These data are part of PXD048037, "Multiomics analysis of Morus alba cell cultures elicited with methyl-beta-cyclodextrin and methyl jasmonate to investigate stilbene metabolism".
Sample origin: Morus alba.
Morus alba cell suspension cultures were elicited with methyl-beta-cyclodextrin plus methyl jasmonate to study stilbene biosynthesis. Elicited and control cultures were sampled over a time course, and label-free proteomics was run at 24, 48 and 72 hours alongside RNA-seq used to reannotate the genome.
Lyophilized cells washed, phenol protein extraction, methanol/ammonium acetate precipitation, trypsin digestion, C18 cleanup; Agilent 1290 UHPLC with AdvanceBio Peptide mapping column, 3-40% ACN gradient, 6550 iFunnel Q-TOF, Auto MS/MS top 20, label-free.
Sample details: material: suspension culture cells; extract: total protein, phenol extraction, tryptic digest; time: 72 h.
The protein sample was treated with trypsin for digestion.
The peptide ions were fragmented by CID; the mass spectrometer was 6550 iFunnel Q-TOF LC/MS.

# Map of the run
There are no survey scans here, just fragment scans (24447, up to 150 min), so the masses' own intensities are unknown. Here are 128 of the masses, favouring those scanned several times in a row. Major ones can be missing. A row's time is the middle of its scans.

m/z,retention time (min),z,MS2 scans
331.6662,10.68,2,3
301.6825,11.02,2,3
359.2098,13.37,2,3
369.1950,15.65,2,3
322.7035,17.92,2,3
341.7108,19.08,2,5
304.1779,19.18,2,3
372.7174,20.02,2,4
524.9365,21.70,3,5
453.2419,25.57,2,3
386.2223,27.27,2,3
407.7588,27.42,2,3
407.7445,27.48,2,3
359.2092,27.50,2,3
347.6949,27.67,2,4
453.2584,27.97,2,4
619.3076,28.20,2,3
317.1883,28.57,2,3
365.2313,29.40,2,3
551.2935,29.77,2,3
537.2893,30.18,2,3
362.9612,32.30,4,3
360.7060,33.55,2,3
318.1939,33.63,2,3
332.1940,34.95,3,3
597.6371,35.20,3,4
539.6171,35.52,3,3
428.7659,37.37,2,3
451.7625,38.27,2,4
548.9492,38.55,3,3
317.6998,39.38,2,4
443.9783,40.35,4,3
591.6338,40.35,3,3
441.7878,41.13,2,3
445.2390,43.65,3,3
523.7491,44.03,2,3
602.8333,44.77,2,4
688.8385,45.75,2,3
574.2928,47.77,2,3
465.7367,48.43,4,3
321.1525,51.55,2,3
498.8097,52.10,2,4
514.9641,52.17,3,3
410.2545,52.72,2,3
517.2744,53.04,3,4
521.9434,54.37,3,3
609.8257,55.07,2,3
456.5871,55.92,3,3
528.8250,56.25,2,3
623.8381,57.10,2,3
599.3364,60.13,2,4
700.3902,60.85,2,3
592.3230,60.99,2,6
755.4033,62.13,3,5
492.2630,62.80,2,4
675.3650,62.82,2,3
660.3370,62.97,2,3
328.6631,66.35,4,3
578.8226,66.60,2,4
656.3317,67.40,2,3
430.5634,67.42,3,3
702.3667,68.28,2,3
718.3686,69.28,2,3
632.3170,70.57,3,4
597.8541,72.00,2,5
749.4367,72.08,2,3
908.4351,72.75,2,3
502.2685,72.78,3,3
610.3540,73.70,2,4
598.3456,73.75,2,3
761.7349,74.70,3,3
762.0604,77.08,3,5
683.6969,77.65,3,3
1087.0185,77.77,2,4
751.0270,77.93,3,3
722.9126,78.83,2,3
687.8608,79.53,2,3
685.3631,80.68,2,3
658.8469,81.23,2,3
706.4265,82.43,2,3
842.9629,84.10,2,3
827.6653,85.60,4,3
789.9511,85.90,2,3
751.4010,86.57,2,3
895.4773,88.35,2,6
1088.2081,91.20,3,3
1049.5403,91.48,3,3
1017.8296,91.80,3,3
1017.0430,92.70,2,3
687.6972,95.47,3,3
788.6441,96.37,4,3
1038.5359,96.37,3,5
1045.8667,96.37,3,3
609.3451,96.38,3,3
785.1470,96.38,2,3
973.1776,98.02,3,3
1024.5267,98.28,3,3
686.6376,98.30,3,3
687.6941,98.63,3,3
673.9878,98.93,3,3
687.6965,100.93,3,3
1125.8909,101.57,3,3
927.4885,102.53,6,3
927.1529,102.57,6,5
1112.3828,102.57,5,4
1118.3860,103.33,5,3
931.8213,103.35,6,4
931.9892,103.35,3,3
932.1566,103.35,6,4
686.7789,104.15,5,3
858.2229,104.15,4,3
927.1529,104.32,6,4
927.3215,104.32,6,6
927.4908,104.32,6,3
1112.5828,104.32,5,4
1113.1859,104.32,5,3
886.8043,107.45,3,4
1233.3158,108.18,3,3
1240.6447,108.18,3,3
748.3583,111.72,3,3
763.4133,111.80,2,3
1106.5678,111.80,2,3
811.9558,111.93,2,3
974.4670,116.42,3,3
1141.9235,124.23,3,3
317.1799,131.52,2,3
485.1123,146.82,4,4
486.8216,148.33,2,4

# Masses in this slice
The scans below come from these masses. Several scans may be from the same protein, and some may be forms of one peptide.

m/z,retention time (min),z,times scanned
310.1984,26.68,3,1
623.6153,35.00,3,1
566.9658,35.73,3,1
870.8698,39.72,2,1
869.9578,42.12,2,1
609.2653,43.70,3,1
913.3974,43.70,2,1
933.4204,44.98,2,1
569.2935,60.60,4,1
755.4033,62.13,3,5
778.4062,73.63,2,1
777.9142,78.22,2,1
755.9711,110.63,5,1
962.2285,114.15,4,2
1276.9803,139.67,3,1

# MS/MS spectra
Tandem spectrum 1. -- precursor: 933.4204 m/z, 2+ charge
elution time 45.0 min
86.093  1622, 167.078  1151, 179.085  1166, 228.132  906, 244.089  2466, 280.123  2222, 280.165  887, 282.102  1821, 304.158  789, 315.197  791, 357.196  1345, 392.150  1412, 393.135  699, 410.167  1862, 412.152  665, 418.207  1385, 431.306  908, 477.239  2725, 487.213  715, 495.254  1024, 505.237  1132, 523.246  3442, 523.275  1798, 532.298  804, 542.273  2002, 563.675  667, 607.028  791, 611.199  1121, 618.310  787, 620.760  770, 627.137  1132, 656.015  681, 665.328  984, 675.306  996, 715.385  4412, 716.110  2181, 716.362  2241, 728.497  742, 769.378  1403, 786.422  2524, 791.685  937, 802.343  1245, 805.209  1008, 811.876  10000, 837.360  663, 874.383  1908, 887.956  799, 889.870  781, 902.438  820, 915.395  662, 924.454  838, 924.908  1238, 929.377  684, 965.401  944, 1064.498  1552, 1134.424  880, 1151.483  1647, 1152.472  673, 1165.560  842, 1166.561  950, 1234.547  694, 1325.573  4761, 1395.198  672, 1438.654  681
Peptide call: ENPSIC(cam)TYDAPSINER 99%
From: a variant or close relative of Chalcone synthase 3 (CHS3, A0A0M3STX2, Morus alba)
Marked peaks: internal IN = 228.132; b2 = 244.089; y2 = 304.158; b4-H2O = 410.167; y3 = 418.207; b5-H2O = 523.246; y5 = 618.310; y6 = 715.385; y7-NH3 = 769.378; y7 = 786.422; b7 = 802.343; y14²⁺ = 811.876; prec-NH3²⁺ = 924.908; b8 = 965.401; y9 = 1064.498; b10-NH3 = 1134.424; b10 = 1151.483; y10 = 1165.560; y10 isotope = 1166.561; y11 = 1325.573; y12 = 1438.654

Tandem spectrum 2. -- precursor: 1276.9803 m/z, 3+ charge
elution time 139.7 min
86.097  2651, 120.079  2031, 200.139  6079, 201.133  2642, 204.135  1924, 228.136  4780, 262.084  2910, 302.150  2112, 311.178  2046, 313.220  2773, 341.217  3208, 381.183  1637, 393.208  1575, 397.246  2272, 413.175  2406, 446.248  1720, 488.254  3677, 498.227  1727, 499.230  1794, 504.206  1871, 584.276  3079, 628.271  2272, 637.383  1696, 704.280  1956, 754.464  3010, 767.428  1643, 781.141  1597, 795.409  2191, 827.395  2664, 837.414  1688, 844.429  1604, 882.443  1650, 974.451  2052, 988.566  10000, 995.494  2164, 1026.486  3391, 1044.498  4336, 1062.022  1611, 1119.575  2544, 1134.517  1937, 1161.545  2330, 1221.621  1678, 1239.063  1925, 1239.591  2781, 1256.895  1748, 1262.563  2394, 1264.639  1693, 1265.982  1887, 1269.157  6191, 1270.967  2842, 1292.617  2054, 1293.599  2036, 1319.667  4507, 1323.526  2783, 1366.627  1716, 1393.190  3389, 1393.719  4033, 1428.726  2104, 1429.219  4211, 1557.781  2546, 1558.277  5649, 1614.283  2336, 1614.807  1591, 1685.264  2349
Peptide call: NILTC(cam)LEEAFTPFGISDWNSLFWVPHPGGAAILR 90%
From: a variant or close relative of Chalcone synthase 3 (CHS3, A0A0M3STX2, Morus alba)
Marked peaks: immonium L/I = 86.097; immonium F = 120.079; a2 = 200.139; b2 = 228.136; internal TC(cam) = 262.084; internal PFG = 302.150; a3 = 313.220; b3 = 341.217; internal ILTC(cam) = 488.254; b5-H2O = 584.276; y8 = 754.464; y14²⁺ = 767.428; b7-NH3 = 827.395; b7 = 844.429; y10 = 988.566; b9-H2O = 1026.486; b9 = 1044.498; y23²⁺ = 1269.157; prec-H2O³⁺ = 1270.967; b11 = 1292.617; y24²⁺ = 1319.667; y25²⁺ = 1393.190; y26²⁺ = 1428.726; y26²⁺ isotope = 1429.219; y28²⁺ = 1557.781; y28²⁺ isotope = 1558.277

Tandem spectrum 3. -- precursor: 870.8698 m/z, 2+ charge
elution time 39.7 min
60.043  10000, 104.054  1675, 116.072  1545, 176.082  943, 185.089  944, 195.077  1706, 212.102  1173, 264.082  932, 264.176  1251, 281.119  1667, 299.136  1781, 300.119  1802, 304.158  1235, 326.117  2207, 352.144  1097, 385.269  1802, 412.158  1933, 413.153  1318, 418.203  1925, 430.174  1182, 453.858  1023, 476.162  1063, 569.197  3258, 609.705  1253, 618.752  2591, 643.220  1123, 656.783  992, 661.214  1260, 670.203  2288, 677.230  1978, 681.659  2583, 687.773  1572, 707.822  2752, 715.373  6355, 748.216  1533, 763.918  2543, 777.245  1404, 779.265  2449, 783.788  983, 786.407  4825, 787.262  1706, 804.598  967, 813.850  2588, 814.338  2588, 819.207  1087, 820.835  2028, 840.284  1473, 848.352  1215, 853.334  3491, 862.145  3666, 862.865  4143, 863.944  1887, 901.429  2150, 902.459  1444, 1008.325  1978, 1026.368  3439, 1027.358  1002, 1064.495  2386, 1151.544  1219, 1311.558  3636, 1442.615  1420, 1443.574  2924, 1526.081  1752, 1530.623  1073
Peptide call: NPSMC(cam)SYDAPSINER 99%
From: a variant or close relative of Chalcone synthase 3 (CHS3, A0A0M3STX2, Morus alba)
Marked peaks: immonium S = 60.043; immonium M = 104.054; b2-NH3 = 195.077; b2 = 212.102; b3 = 299.136; y2 = 304.158; b4-H2O = 412.158; b4-NH3 = 413.153; y3 = 418.203; b4 = 430.174; internal PSMC(cam) = 476.162; b6 = 677.230; y6 = 715.373; y7 = 786.407; y14²⁺ = 813.850; y8 = 901.429; b9 = 1026.368; y9 = 1064.495; y10 = 1151.544; y11 = 1311.558; y12 = 1442.615

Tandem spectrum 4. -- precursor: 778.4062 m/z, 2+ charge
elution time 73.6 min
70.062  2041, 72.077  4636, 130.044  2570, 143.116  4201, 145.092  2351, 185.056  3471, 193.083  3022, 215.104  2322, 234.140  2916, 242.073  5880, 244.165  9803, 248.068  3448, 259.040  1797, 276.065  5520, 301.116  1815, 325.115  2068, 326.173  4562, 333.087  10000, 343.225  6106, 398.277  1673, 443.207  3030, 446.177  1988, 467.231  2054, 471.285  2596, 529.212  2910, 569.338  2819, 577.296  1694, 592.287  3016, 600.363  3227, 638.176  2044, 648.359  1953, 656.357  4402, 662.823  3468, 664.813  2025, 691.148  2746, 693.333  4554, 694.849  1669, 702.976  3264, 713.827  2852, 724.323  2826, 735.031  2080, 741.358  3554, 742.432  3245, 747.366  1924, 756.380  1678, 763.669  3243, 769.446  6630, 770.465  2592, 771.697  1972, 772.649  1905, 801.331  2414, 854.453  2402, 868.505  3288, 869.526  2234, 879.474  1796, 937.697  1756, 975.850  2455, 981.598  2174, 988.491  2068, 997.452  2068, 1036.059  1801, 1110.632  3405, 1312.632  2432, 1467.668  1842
Peptide call: DC(cam)GLT(fo)IVLSPEVPK 90%
From: a variant or close relative of Chalcone synthase 3 (CHS3, A0A0M3STX2, Morus alba)
Marked peaks: immonium P = 70.062; y2 = 244.165; a2 = 248.068; b2 = 276.065; internal PEV = 326.173; b3 = 333.087; b4 = 446.177; y5 = 569.338; y6 = 656.357; y7 = 769.446; y8 = 868.505; y9 = 981.598; y10 = 1110.632; b12 = 1312.632

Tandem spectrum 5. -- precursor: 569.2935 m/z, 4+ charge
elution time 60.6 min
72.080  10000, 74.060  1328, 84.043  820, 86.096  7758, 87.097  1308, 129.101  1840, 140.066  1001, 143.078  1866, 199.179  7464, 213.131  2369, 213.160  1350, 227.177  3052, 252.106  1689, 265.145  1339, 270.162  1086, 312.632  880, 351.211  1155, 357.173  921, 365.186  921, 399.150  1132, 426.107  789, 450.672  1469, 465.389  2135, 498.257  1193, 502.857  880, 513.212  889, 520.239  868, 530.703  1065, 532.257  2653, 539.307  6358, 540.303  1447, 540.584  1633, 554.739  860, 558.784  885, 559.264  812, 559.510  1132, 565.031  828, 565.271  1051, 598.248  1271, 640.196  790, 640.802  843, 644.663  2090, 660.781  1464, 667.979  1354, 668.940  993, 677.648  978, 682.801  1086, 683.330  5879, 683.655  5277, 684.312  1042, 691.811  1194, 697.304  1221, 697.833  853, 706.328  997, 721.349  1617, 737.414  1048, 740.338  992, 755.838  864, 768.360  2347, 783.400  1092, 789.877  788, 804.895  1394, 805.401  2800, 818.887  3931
Peptide call: no confident match

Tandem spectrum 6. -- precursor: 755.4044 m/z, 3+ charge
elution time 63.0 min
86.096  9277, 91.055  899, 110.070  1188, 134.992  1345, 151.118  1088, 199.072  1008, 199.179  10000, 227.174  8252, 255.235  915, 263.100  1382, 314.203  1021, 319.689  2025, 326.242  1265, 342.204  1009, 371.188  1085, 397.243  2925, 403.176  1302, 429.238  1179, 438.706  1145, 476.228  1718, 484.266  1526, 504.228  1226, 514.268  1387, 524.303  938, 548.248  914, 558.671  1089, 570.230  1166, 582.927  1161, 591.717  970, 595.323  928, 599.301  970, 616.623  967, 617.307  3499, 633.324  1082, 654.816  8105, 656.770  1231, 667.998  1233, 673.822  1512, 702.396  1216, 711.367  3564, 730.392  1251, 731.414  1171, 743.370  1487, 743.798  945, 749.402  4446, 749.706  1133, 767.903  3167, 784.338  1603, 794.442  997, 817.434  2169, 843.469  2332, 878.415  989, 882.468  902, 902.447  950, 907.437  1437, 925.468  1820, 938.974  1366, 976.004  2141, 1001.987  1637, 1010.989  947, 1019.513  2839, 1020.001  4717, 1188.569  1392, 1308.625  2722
Peptide call: LISTSEVILPNS(fo)ENTVGGHLR 25% or LISTSEVILPNSENT(fo)VGGHLR 15%
Same sequence; the site is what is uncertain.
From: a variant or close relative of Chalcone synthase 3 (CHS3, A0A0M3STX2, Morus alba), if the peptide is right
Marked peaks (best match): immonium L/I = 86.096; immonium H = 110.070; a2 = 199.179; b2 = 227.174; b3 = 314.203; y6²⁺ = 319.689; internal VIL = 326.242; internal EVI = 342.204; b4-H2O = 397.243; y12²⁺ = 654.816; y13²⁺ = 711.367; b7 = 730.392; prec-H2O³⁺ = 749.402; y14²⁺ = 767.903; y15²⁺ = 817.434; b8 = 843.469; y17²⁺ = 925.468; y18²⁺ = 976.004; y19-NH3²⁺ = 1010.989; y19²⁺ = 1019.513; y12 = 1308.625

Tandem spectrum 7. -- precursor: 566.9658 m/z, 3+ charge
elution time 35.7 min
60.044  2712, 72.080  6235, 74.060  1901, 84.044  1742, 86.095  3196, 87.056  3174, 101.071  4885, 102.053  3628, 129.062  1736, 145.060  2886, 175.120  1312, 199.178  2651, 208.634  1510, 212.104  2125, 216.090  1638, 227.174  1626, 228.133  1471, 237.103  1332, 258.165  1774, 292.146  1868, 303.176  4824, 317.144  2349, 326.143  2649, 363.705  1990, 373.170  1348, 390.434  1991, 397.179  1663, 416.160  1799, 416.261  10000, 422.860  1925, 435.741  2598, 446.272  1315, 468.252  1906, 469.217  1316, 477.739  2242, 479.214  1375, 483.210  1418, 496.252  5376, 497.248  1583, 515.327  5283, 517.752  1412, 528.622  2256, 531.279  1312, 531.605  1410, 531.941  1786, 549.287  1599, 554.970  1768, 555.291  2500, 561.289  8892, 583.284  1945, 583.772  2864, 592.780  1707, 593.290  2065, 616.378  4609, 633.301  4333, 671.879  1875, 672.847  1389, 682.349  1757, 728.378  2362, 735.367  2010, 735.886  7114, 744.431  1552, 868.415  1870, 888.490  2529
Peptide call: APNNVSVEGSQTVIQR 99%
From: a variant or close relative of Chalcone synthase 3 (CHS3, A0A0M3STX2, Morus alba)
Marked peaks: immonium S = 60.044; immonium V = 72.080; immonium T = 74.060; immonium E-H2O = 84.044; immonium L/I = 86.095; immonium N = 87.056; immonium Q = 101.071; internal GS = 145.060; y1 = 175.120; y3²⁺ = 208.634; internal PN = 212.104; y4²⁺ = 258.165; y2 = 303.176; internal SQT = 317.144; internal PNN = 326.143; internal SVEG = 373.170; b4 = 397.179; y3 = 416.261; y8-H2O²⁺ = 435.741; a5 = 468.252; b5 = 496.252; y4 = 515.327; a6 = 555.291; prec-NH3³⁺ = 561.289; b6 = 583.284; y5 = 616.378; b7 = 682.349; y6 = 744.431; b9 = 868.415; y8 = 888.490

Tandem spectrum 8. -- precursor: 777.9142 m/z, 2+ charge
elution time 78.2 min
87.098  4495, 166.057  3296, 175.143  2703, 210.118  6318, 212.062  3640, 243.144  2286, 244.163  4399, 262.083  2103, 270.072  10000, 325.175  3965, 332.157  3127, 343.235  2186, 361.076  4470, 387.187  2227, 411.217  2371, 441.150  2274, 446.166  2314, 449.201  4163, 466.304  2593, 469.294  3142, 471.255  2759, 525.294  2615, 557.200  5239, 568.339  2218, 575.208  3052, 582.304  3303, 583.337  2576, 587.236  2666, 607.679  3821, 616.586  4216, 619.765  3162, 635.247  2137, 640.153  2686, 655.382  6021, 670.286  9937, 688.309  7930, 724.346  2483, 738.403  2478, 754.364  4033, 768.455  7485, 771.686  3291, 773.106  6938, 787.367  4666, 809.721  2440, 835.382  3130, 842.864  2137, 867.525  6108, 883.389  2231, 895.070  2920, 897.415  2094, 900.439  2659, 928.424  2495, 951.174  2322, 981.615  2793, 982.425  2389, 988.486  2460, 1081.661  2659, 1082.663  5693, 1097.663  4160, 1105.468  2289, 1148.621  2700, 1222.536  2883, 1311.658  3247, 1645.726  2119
Peptide call: (fo)-DC(cam)GLTIVLSPQVPK 85%
From: a variant or close relative of Chalcone synthase 3 (CHS3, A0A0M3STX2, Morus alba)
Marked peaks: y2 = 244.163; y3 = 343.235; b3 = 361.076; b5-H2O = 557.200; y5 = 568.339; b5 = 575.208; y6 = 655.382; b6-H2O = 670.286; b6 = 688.309; y7 = 768.455; b7 = 787.367; y8 = 867.525; b8 = 900.439; y10 = 1081.661; b12 = 1311.658

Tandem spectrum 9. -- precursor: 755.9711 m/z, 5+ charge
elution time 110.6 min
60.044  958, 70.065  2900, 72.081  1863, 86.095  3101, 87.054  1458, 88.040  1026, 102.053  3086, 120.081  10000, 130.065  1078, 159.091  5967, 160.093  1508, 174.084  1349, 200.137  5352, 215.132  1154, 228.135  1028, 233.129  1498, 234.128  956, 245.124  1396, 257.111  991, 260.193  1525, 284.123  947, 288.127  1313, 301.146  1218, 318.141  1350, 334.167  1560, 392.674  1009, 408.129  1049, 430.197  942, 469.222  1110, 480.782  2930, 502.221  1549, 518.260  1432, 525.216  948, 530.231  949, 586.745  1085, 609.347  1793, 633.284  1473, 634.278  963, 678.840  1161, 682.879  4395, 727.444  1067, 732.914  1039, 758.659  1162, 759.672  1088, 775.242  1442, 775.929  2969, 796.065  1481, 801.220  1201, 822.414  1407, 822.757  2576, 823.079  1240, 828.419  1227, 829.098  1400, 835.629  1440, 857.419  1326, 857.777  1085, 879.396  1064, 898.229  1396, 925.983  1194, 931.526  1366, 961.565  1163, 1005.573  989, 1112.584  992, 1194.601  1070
Peptide call: NIQTC(cam)LEEAFSPYGISDWNSVFWAPHPGGAAIIK 90%
From: a variant or close relative of Chalcone synthase 3 (CHS3, A0A0M3STX2, Morus alba)
Marked peaks: immonium S = 60.044; immonium P = 70.065; immonium V = 72.081; immonium L/I = 86.095; a1 = 87.054; immonium D = 88.040; immonium E = 102.053; immonium F = 120.081; immonium W = 159.091; immonium W isotope = 160.093; a2 = 200.137; b2 = 228.135; y2 = 260.193; internal PYG = 318.141; y10²⁺ = 480.782; internal PYGIS = 518.260; y12²⁺ = 609.347; internal PYGISD = 633.284; y13²⁺ = 682.879; y15²⁺ = 775.929; y22³⁺ = 796.065; y23³⁺ = 828.419; y24³⁺ = 857.419; y17²⁺ = 925.983

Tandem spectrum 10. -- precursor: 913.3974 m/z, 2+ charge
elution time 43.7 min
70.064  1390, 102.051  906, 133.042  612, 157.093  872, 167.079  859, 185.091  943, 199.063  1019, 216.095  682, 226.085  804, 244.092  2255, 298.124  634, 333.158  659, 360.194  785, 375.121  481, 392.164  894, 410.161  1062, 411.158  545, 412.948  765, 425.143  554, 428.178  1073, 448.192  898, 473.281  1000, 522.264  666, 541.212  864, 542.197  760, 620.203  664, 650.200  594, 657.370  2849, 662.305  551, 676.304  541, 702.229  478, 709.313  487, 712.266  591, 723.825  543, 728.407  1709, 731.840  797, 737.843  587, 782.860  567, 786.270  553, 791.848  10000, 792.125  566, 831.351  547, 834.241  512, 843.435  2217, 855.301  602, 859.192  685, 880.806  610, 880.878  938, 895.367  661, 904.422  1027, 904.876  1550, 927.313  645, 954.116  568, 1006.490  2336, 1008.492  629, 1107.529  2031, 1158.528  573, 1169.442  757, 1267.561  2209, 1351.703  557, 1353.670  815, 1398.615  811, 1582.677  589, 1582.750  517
Peptide call: ENPSMC(cam)TYDAPSLNAR 99%
From: a variant or close relative of Chalcone synthase 3 (CHS3, A0A0M3STX2, Morus alba)
Marked peaks: immonium P = 70.064; immonium C(cam) = 133.042; internal PS-H2O = 167.079; internal PS = 185.091; a2 = 216.095; b2-H2O = 226.085; b2 = 244.092; y3 = 360.194; b4-H2O = 410.161; b4-NH3 = 411.158; b4 = 428.178; y4 = 473.281; b5-H2O = 541.212; b5-NH3 = 542.197; y6 = 657.370; b6-NH3 = 702.229; y7 = 728.407; y14-H2O²⁺ = 782.860; y14²⁺ = 791.848; y8 = 843.435; prec-NH3²⁺ = 904.876; y9 = 1006.490; y10 = 1107.529; b10 = 1169.442; y11 = 1267.561; y12 = 1398.615; y14 = 1582.677

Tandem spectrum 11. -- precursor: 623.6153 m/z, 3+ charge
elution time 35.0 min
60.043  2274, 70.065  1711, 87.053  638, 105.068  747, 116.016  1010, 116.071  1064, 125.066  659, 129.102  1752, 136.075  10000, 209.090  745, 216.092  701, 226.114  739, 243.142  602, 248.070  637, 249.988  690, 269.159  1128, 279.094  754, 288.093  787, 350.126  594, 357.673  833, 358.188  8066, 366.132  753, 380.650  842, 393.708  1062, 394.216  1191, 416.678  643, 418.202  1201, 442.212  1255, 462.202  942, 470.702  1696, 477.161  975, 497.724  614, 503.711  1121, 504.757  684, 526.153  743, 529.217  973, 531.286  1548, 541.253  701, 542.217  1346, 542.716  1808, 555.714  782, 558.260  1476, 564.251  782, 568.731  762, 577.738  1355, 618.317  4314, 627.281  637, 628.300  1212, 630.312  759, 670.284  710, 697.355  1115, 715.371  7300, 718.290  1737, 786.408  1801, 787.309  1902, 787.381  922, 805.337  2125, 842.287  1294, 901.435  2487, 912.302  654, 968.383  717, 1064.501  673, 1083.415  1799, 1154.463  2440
Peptide call: EN(deam)PSIC(cam)TYDAPSINER with an M+2 precursor 70% or ENPSIC(cam)TYDAPSINER with an M+3 precursor 20%
A deamidated peptide is hard to tell from a heavier isotope of the unmodified one.
From: a variant or close relative of Chalcone synthase 3 (CHS3, A0A0M3STX2, Morus alba)
Marked peaks (best match): immonium S = 60.043; immonium P = 70.065; immonium Y = 136.075; internal YD = 279.094; y6²⁺ = 358.188; y7²⁺ = 393.708; y3 = 418.202; y8-H2O²⁺ = 442.212; internal SIC(cam)T = 462.202; y4 = 531.286; y5 = 618.317; y6-H2O = 697.355; y6 = 715.371; y7 = 786.408; y8 = 901.435; y9 = 1064.501

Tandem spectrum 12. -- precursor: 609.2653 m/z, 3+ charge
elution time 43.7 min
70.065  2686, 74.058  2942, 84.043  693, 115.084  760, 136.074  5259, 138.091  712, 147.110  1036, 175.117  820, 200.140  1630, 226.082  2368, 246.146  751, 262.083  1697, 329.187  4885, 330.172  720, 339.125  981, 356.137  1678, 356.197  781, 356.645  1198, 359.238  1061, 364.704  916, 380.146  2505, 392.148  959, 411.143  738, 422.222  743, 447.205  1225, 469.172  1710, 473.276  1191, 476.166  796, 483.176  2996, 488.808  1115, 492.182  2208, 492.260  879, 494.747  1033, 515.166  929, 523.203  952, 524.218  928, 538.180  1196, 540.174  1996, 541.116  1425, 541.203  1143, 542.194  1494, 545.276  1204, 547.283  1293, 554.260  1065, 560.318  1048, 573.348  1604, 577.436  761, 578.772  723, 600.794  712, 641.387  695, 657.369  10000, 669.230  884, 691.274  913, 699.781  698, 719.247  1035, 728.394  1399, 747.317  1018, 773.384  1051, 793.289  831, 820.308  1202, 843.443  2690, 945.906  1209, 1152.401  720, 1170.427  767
The same neutral mass as scan 10, at another charge and at about the same time. Shared peaks include scan 10's y4, y6, y7 and y8.
Peptide call: ENPSMC(cam)TYDAPSLNAR 99%
From: a variant or close relative of Chalcone synthase 3 (CHS3, A0A0M3STX2, Morus alba)
Marked peaks: immonium P = 70.065; immonium E-H2O = 84.043; immonium Y = 136.074; y1 = 175.117; b2-H2O = 226.082; y6²⁺ = 329.187; y7-NH3²⁺ = 356.197; y7²⁺ = 364.704; internal TYD = 380.146; b4-NH3 = 411.143; y8²⁺ = 422.222; y4 = 473.276; internal PSMC(cam) = 476.166; y9-H2O²⁺ = 494.747; internal C(cam)TYD = 540.174; b5-H2O = 541.203; b5-NH3 = 542.194; y10-H2O²⁺ = 545.276; y5 = 560.318; y6 = 657.369; b6 = 719.247; y7 = 728.394; b7 = 820.308; y8 = 843.443; b10-NH3 = 1152.401

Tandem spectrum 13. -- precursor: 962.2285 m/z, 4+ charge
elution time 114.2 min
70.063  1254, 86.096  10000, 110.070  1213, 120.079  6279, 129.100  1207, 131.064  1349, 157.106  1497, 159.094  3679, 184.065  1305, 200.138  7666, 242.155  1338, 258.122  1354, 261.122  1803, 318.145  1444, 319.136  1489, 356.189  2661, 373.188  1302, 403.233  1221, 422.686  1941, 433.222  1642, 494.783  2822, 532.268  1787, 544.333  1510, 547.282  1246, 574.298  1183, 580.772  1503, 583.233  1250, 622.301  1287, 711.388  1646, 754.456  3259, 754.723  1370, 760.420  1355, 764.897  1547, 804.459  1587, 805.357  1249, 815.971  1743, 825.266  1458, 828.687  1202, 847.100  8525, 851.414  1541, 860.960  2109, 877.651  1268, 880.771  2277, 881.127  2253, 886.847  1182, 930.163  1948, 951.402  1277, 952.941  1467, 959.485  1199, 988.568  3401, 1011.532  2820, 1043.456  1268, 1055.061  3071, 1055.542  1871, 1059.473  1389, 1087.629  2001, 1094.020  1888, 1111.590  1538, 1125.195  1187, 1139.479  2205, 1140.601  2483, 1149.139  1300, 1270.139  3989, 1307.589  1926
Peptide call: NIQTC(cam)LEEAFTPFGISDWN(deam)SLFWVPHPGGAAILR with an M+1 precursor 35% or NIQTC(cam)LEEAFTPFGISDWNSLFWVPHPGGAAILR with an M+2 precursor 25%
A deamidated peptide is hard to tell from a heavier isotope of the unmodified one.
From: a variant or close relative of Chalcone synthase 3 (CHS3, A0A0M3STX2, Morus alba), if the peptide is right
Marked peaks (best match): immonium P = 70.063; immonium L/I = 86.096; immonium H = 110.070; immonium F = 120.079; y1-H2O = 157.106; immonium W = 159.094; a2 = 200.138; b3 = 356.189; internal FWV = 433.222; y10²⁺ = 494.783; y8 = 754.456; y10 = 988.568; b9 = 1059.473; y11 = 1087.629; b11 = 1307.589

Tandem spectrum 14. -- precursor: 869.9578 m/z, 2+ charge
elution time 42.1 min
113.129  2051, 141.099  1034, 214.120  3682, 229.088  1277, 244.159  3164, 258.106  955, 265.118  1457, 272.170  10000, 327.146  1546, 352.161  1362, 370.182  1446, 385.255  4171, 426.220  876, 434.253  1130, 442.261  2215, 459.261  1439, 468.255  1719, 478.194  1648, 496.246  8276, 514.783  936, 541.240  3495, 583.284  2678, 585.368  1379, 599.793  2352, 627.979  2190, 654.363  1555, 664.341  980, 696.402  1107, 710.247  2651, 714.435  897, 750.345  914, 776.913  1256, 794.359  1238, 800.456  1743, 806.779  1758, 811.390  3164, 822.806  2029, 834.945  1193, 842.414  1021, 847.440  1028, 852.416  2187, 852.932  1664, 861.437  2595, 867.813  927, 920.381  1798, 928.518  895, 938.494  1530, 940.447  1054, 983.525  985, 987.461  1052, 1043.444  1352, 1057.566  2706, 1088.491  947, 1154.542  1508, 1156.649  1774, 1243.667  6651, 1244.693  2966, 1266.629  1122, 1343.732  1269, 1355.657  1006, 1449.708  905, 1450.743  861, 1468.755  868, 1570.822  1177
Peptide call: APNNVSVEQSQTVIPR 99%
From: a variant or close relative of Chalcone synthase 3 (CHS3, A0A0M3STX2, Morus alba)
Marked peaks: internal NV = 214.120; internal EQ = 258.106; y2 = 272.170; y3 = 385.255; a5 = 468.255; b5 = 496.246; b6 = 583.284; y5 = 585.368; b7-H2O = 664.341; y6-NH3 = 696.402; y14-H2O²⁺ = 776.913; b8-NH3 = 794.359; y7 = 800.456; b8 = 811.390; prec-NH3²⁺ = 861.437; y8 = 928.518; y9 = 1057.566; b11 = 1154.542; y10 = 1156.649; y11 = 1243.667; b14-H2O = 1449.708; b14-NH3 = 1450.743; y14 = 1570.822

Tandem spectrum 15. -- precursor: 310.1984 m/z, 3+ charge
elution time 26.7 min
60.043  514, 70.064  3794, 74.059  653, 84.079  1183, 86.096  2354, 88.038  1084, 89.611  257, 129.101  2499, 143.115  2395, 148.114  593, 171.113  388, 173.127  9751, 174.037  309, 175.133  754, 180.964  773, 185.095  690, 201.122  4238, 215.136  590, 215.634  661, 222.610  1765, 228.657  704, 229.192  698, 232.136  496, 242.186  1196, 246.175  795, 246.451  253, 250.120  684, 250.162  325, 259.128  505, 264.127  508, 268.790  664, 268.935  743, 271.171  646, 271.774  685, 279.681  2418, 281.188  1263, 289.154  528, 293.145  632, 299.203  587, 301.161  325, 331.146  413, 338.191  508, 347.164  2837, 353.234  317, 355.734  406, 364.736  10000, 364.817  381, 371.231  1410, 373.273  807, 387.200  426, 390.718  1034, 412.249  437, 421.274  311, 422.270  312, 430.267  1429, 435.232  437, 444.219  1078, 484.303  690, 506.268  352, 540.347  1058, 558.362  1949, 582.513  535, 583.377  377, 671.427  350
Peptide call: SLGLKPSVK 95%
From: a variant or close relative of Chalcone synthase 3 (CHS3, A0A0M3STX2, Morus alba)
Marked peaks: a1 = 60.043; immonium P = 70.064; y1²⁺ = 74.059; immonium K-NH3 = 84.079; immonium L/I = 86.096; y1-H2O = 129.101; internal LG-CO = 143.115; internal LG = 171.113; a2 = 173.127; b2 = 201.122; y4²⁺ = 215.634; internal LK = 242.186; y2 = 246.175; b5²⁺ = 250.162; y5-NH3²⁺ = 271.171; y5²⁺ = 279.681; y8³⁺ = 281.188; internal GLK = 299.203; y7-H2O²⁺ = 355.734; y7²⁺ = 364.736; b4 = 371.231; y4-H2O = 412.249; y8²⁺ = 421.274; y4 = 430.267; y5-H2O = 540.347; y5 = 558.362; y6 = 671.427

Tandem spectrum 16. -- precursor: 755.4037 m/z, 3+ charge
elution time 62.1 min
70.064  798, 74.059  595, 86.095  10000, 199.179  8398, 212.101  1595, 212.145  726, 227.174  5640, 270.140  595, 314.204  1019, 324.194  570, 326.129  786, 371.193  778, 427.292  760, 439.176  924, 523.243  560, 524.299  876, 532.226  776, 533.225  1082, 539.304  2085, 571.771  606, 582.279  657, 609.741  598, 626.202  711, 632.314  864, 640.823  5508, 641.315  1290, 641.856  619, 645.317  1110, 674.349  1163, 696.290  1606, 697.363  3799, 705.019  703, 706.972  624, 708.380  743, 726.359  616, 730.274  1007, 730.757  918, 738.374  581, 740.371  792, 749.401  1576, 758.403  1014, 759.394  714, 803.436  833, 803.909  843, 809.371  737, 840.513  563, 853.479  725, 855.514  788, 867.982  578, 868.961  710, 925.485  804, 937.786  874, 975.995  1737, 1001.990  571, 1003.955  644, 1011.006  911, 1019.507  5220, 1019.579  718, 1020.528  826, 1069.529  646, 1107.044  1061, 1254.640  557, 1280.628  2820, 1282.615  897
Peptide call: LISTS(fo)EVILPNSENTVGGHLR 75% or LIST(fo)SEVILPNSENTVGGHLR 15%
Same sequence; the site is what is uncertain.
From: a variant or close relative of Chalcone synthase 3 (CHS3, A0A0M3STX2, Morus alba)
Marked peaks (best match): immonium P = 70.064; immonium T = 74.059; immonium L/I = 86.095; a2 = 199.179; internal PN = 212.101; b2 = 227.174; b3 = 314.204; y5 = 539.304; y12-NH3²⁺ = 632.314; y12²⁺ = 640.823; b6-H2O = 641.315; y13²⁺ = 697.363; b7-H2O = 740.371; prec-H2O³⁺ = 749.401; b7 = 758.403; y15²⁺ = 803.436; y8 = 853.479; y17²⁺ = 925.485; y18²⁺ = 975.995; y19-NH3²⁺ = 1011.006; y19²⁺ = 1019.507; y10 = 1069.529; y12 = 1280.628

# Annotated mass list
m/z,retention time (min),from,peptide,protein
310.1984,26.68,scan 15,SLGLKPSVK,a variant or close relative of CHS3
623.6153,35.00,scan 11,EN(deam)PSIC(cam)TYDAPSINER with an M+2 precursor (uncertain),a variant or close relative of CHS3
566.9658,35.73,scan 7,APNNVSVEGSQTVIQR,a variant or close relative of CHS3
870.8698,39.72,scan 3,NPSMC(cam)SYDAPSINER,a variant or close relative of CHS3
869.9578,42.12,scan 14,APNNVSVEQSQTVIPR,a variant or close relative of CHS3
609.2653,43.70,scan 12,ENPSMC(cam)TYDAPSLNAR,a variant or close relative of CHS3
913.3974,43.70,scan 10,ENPSMC(cam)TYDAPSLNAR,a variant or close relative of CHS3
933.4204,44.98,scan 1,ENPSIC(cam)TYDAPSINER,a variant or close relative of CHS3
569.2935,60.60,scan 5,unknown,-
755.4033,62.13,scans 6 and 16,LISTS(fo)EVILPNSENTVGGHLR (site uncertain),a variant or close relative of CHS3
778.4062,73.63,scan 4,DC(cam)GLT(fo)IVLSPEVPK,a variant or close relative of CHS3
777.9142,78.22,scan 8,(fo)-DC(cam)GLTIVLSPQVPK,a variant or close relative of CHS3
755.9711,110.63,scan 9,NIQTC(cam)LEEAFSPYGISDWNSVFWAPHPGGAAIIK,a variant or close relative of CHS3
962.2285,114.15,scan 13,NIQTC(cam)LEEAFTPFGISDWN(deam)SLFWVPHPGGAAILR with an M+1 precursor (only a guess),"a variant or close relative of CHS3, if the peptide is right"
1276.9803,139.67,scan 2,NILTC(cam)LEEAFTPFGISDWNSLFWVPHPGGAAILR,a variant or close relative of CHS3

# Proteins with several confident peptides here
- Scans 1, 2, 3, 4, 7, 8, 9, 10, 11, 12, 14, 15 and 16: 11 peptides of Chalcone synthase 3 (CHS3, A0A0M3STX2, Morus alba) or of its close relatives. Scans 6 and 13 may belong here too.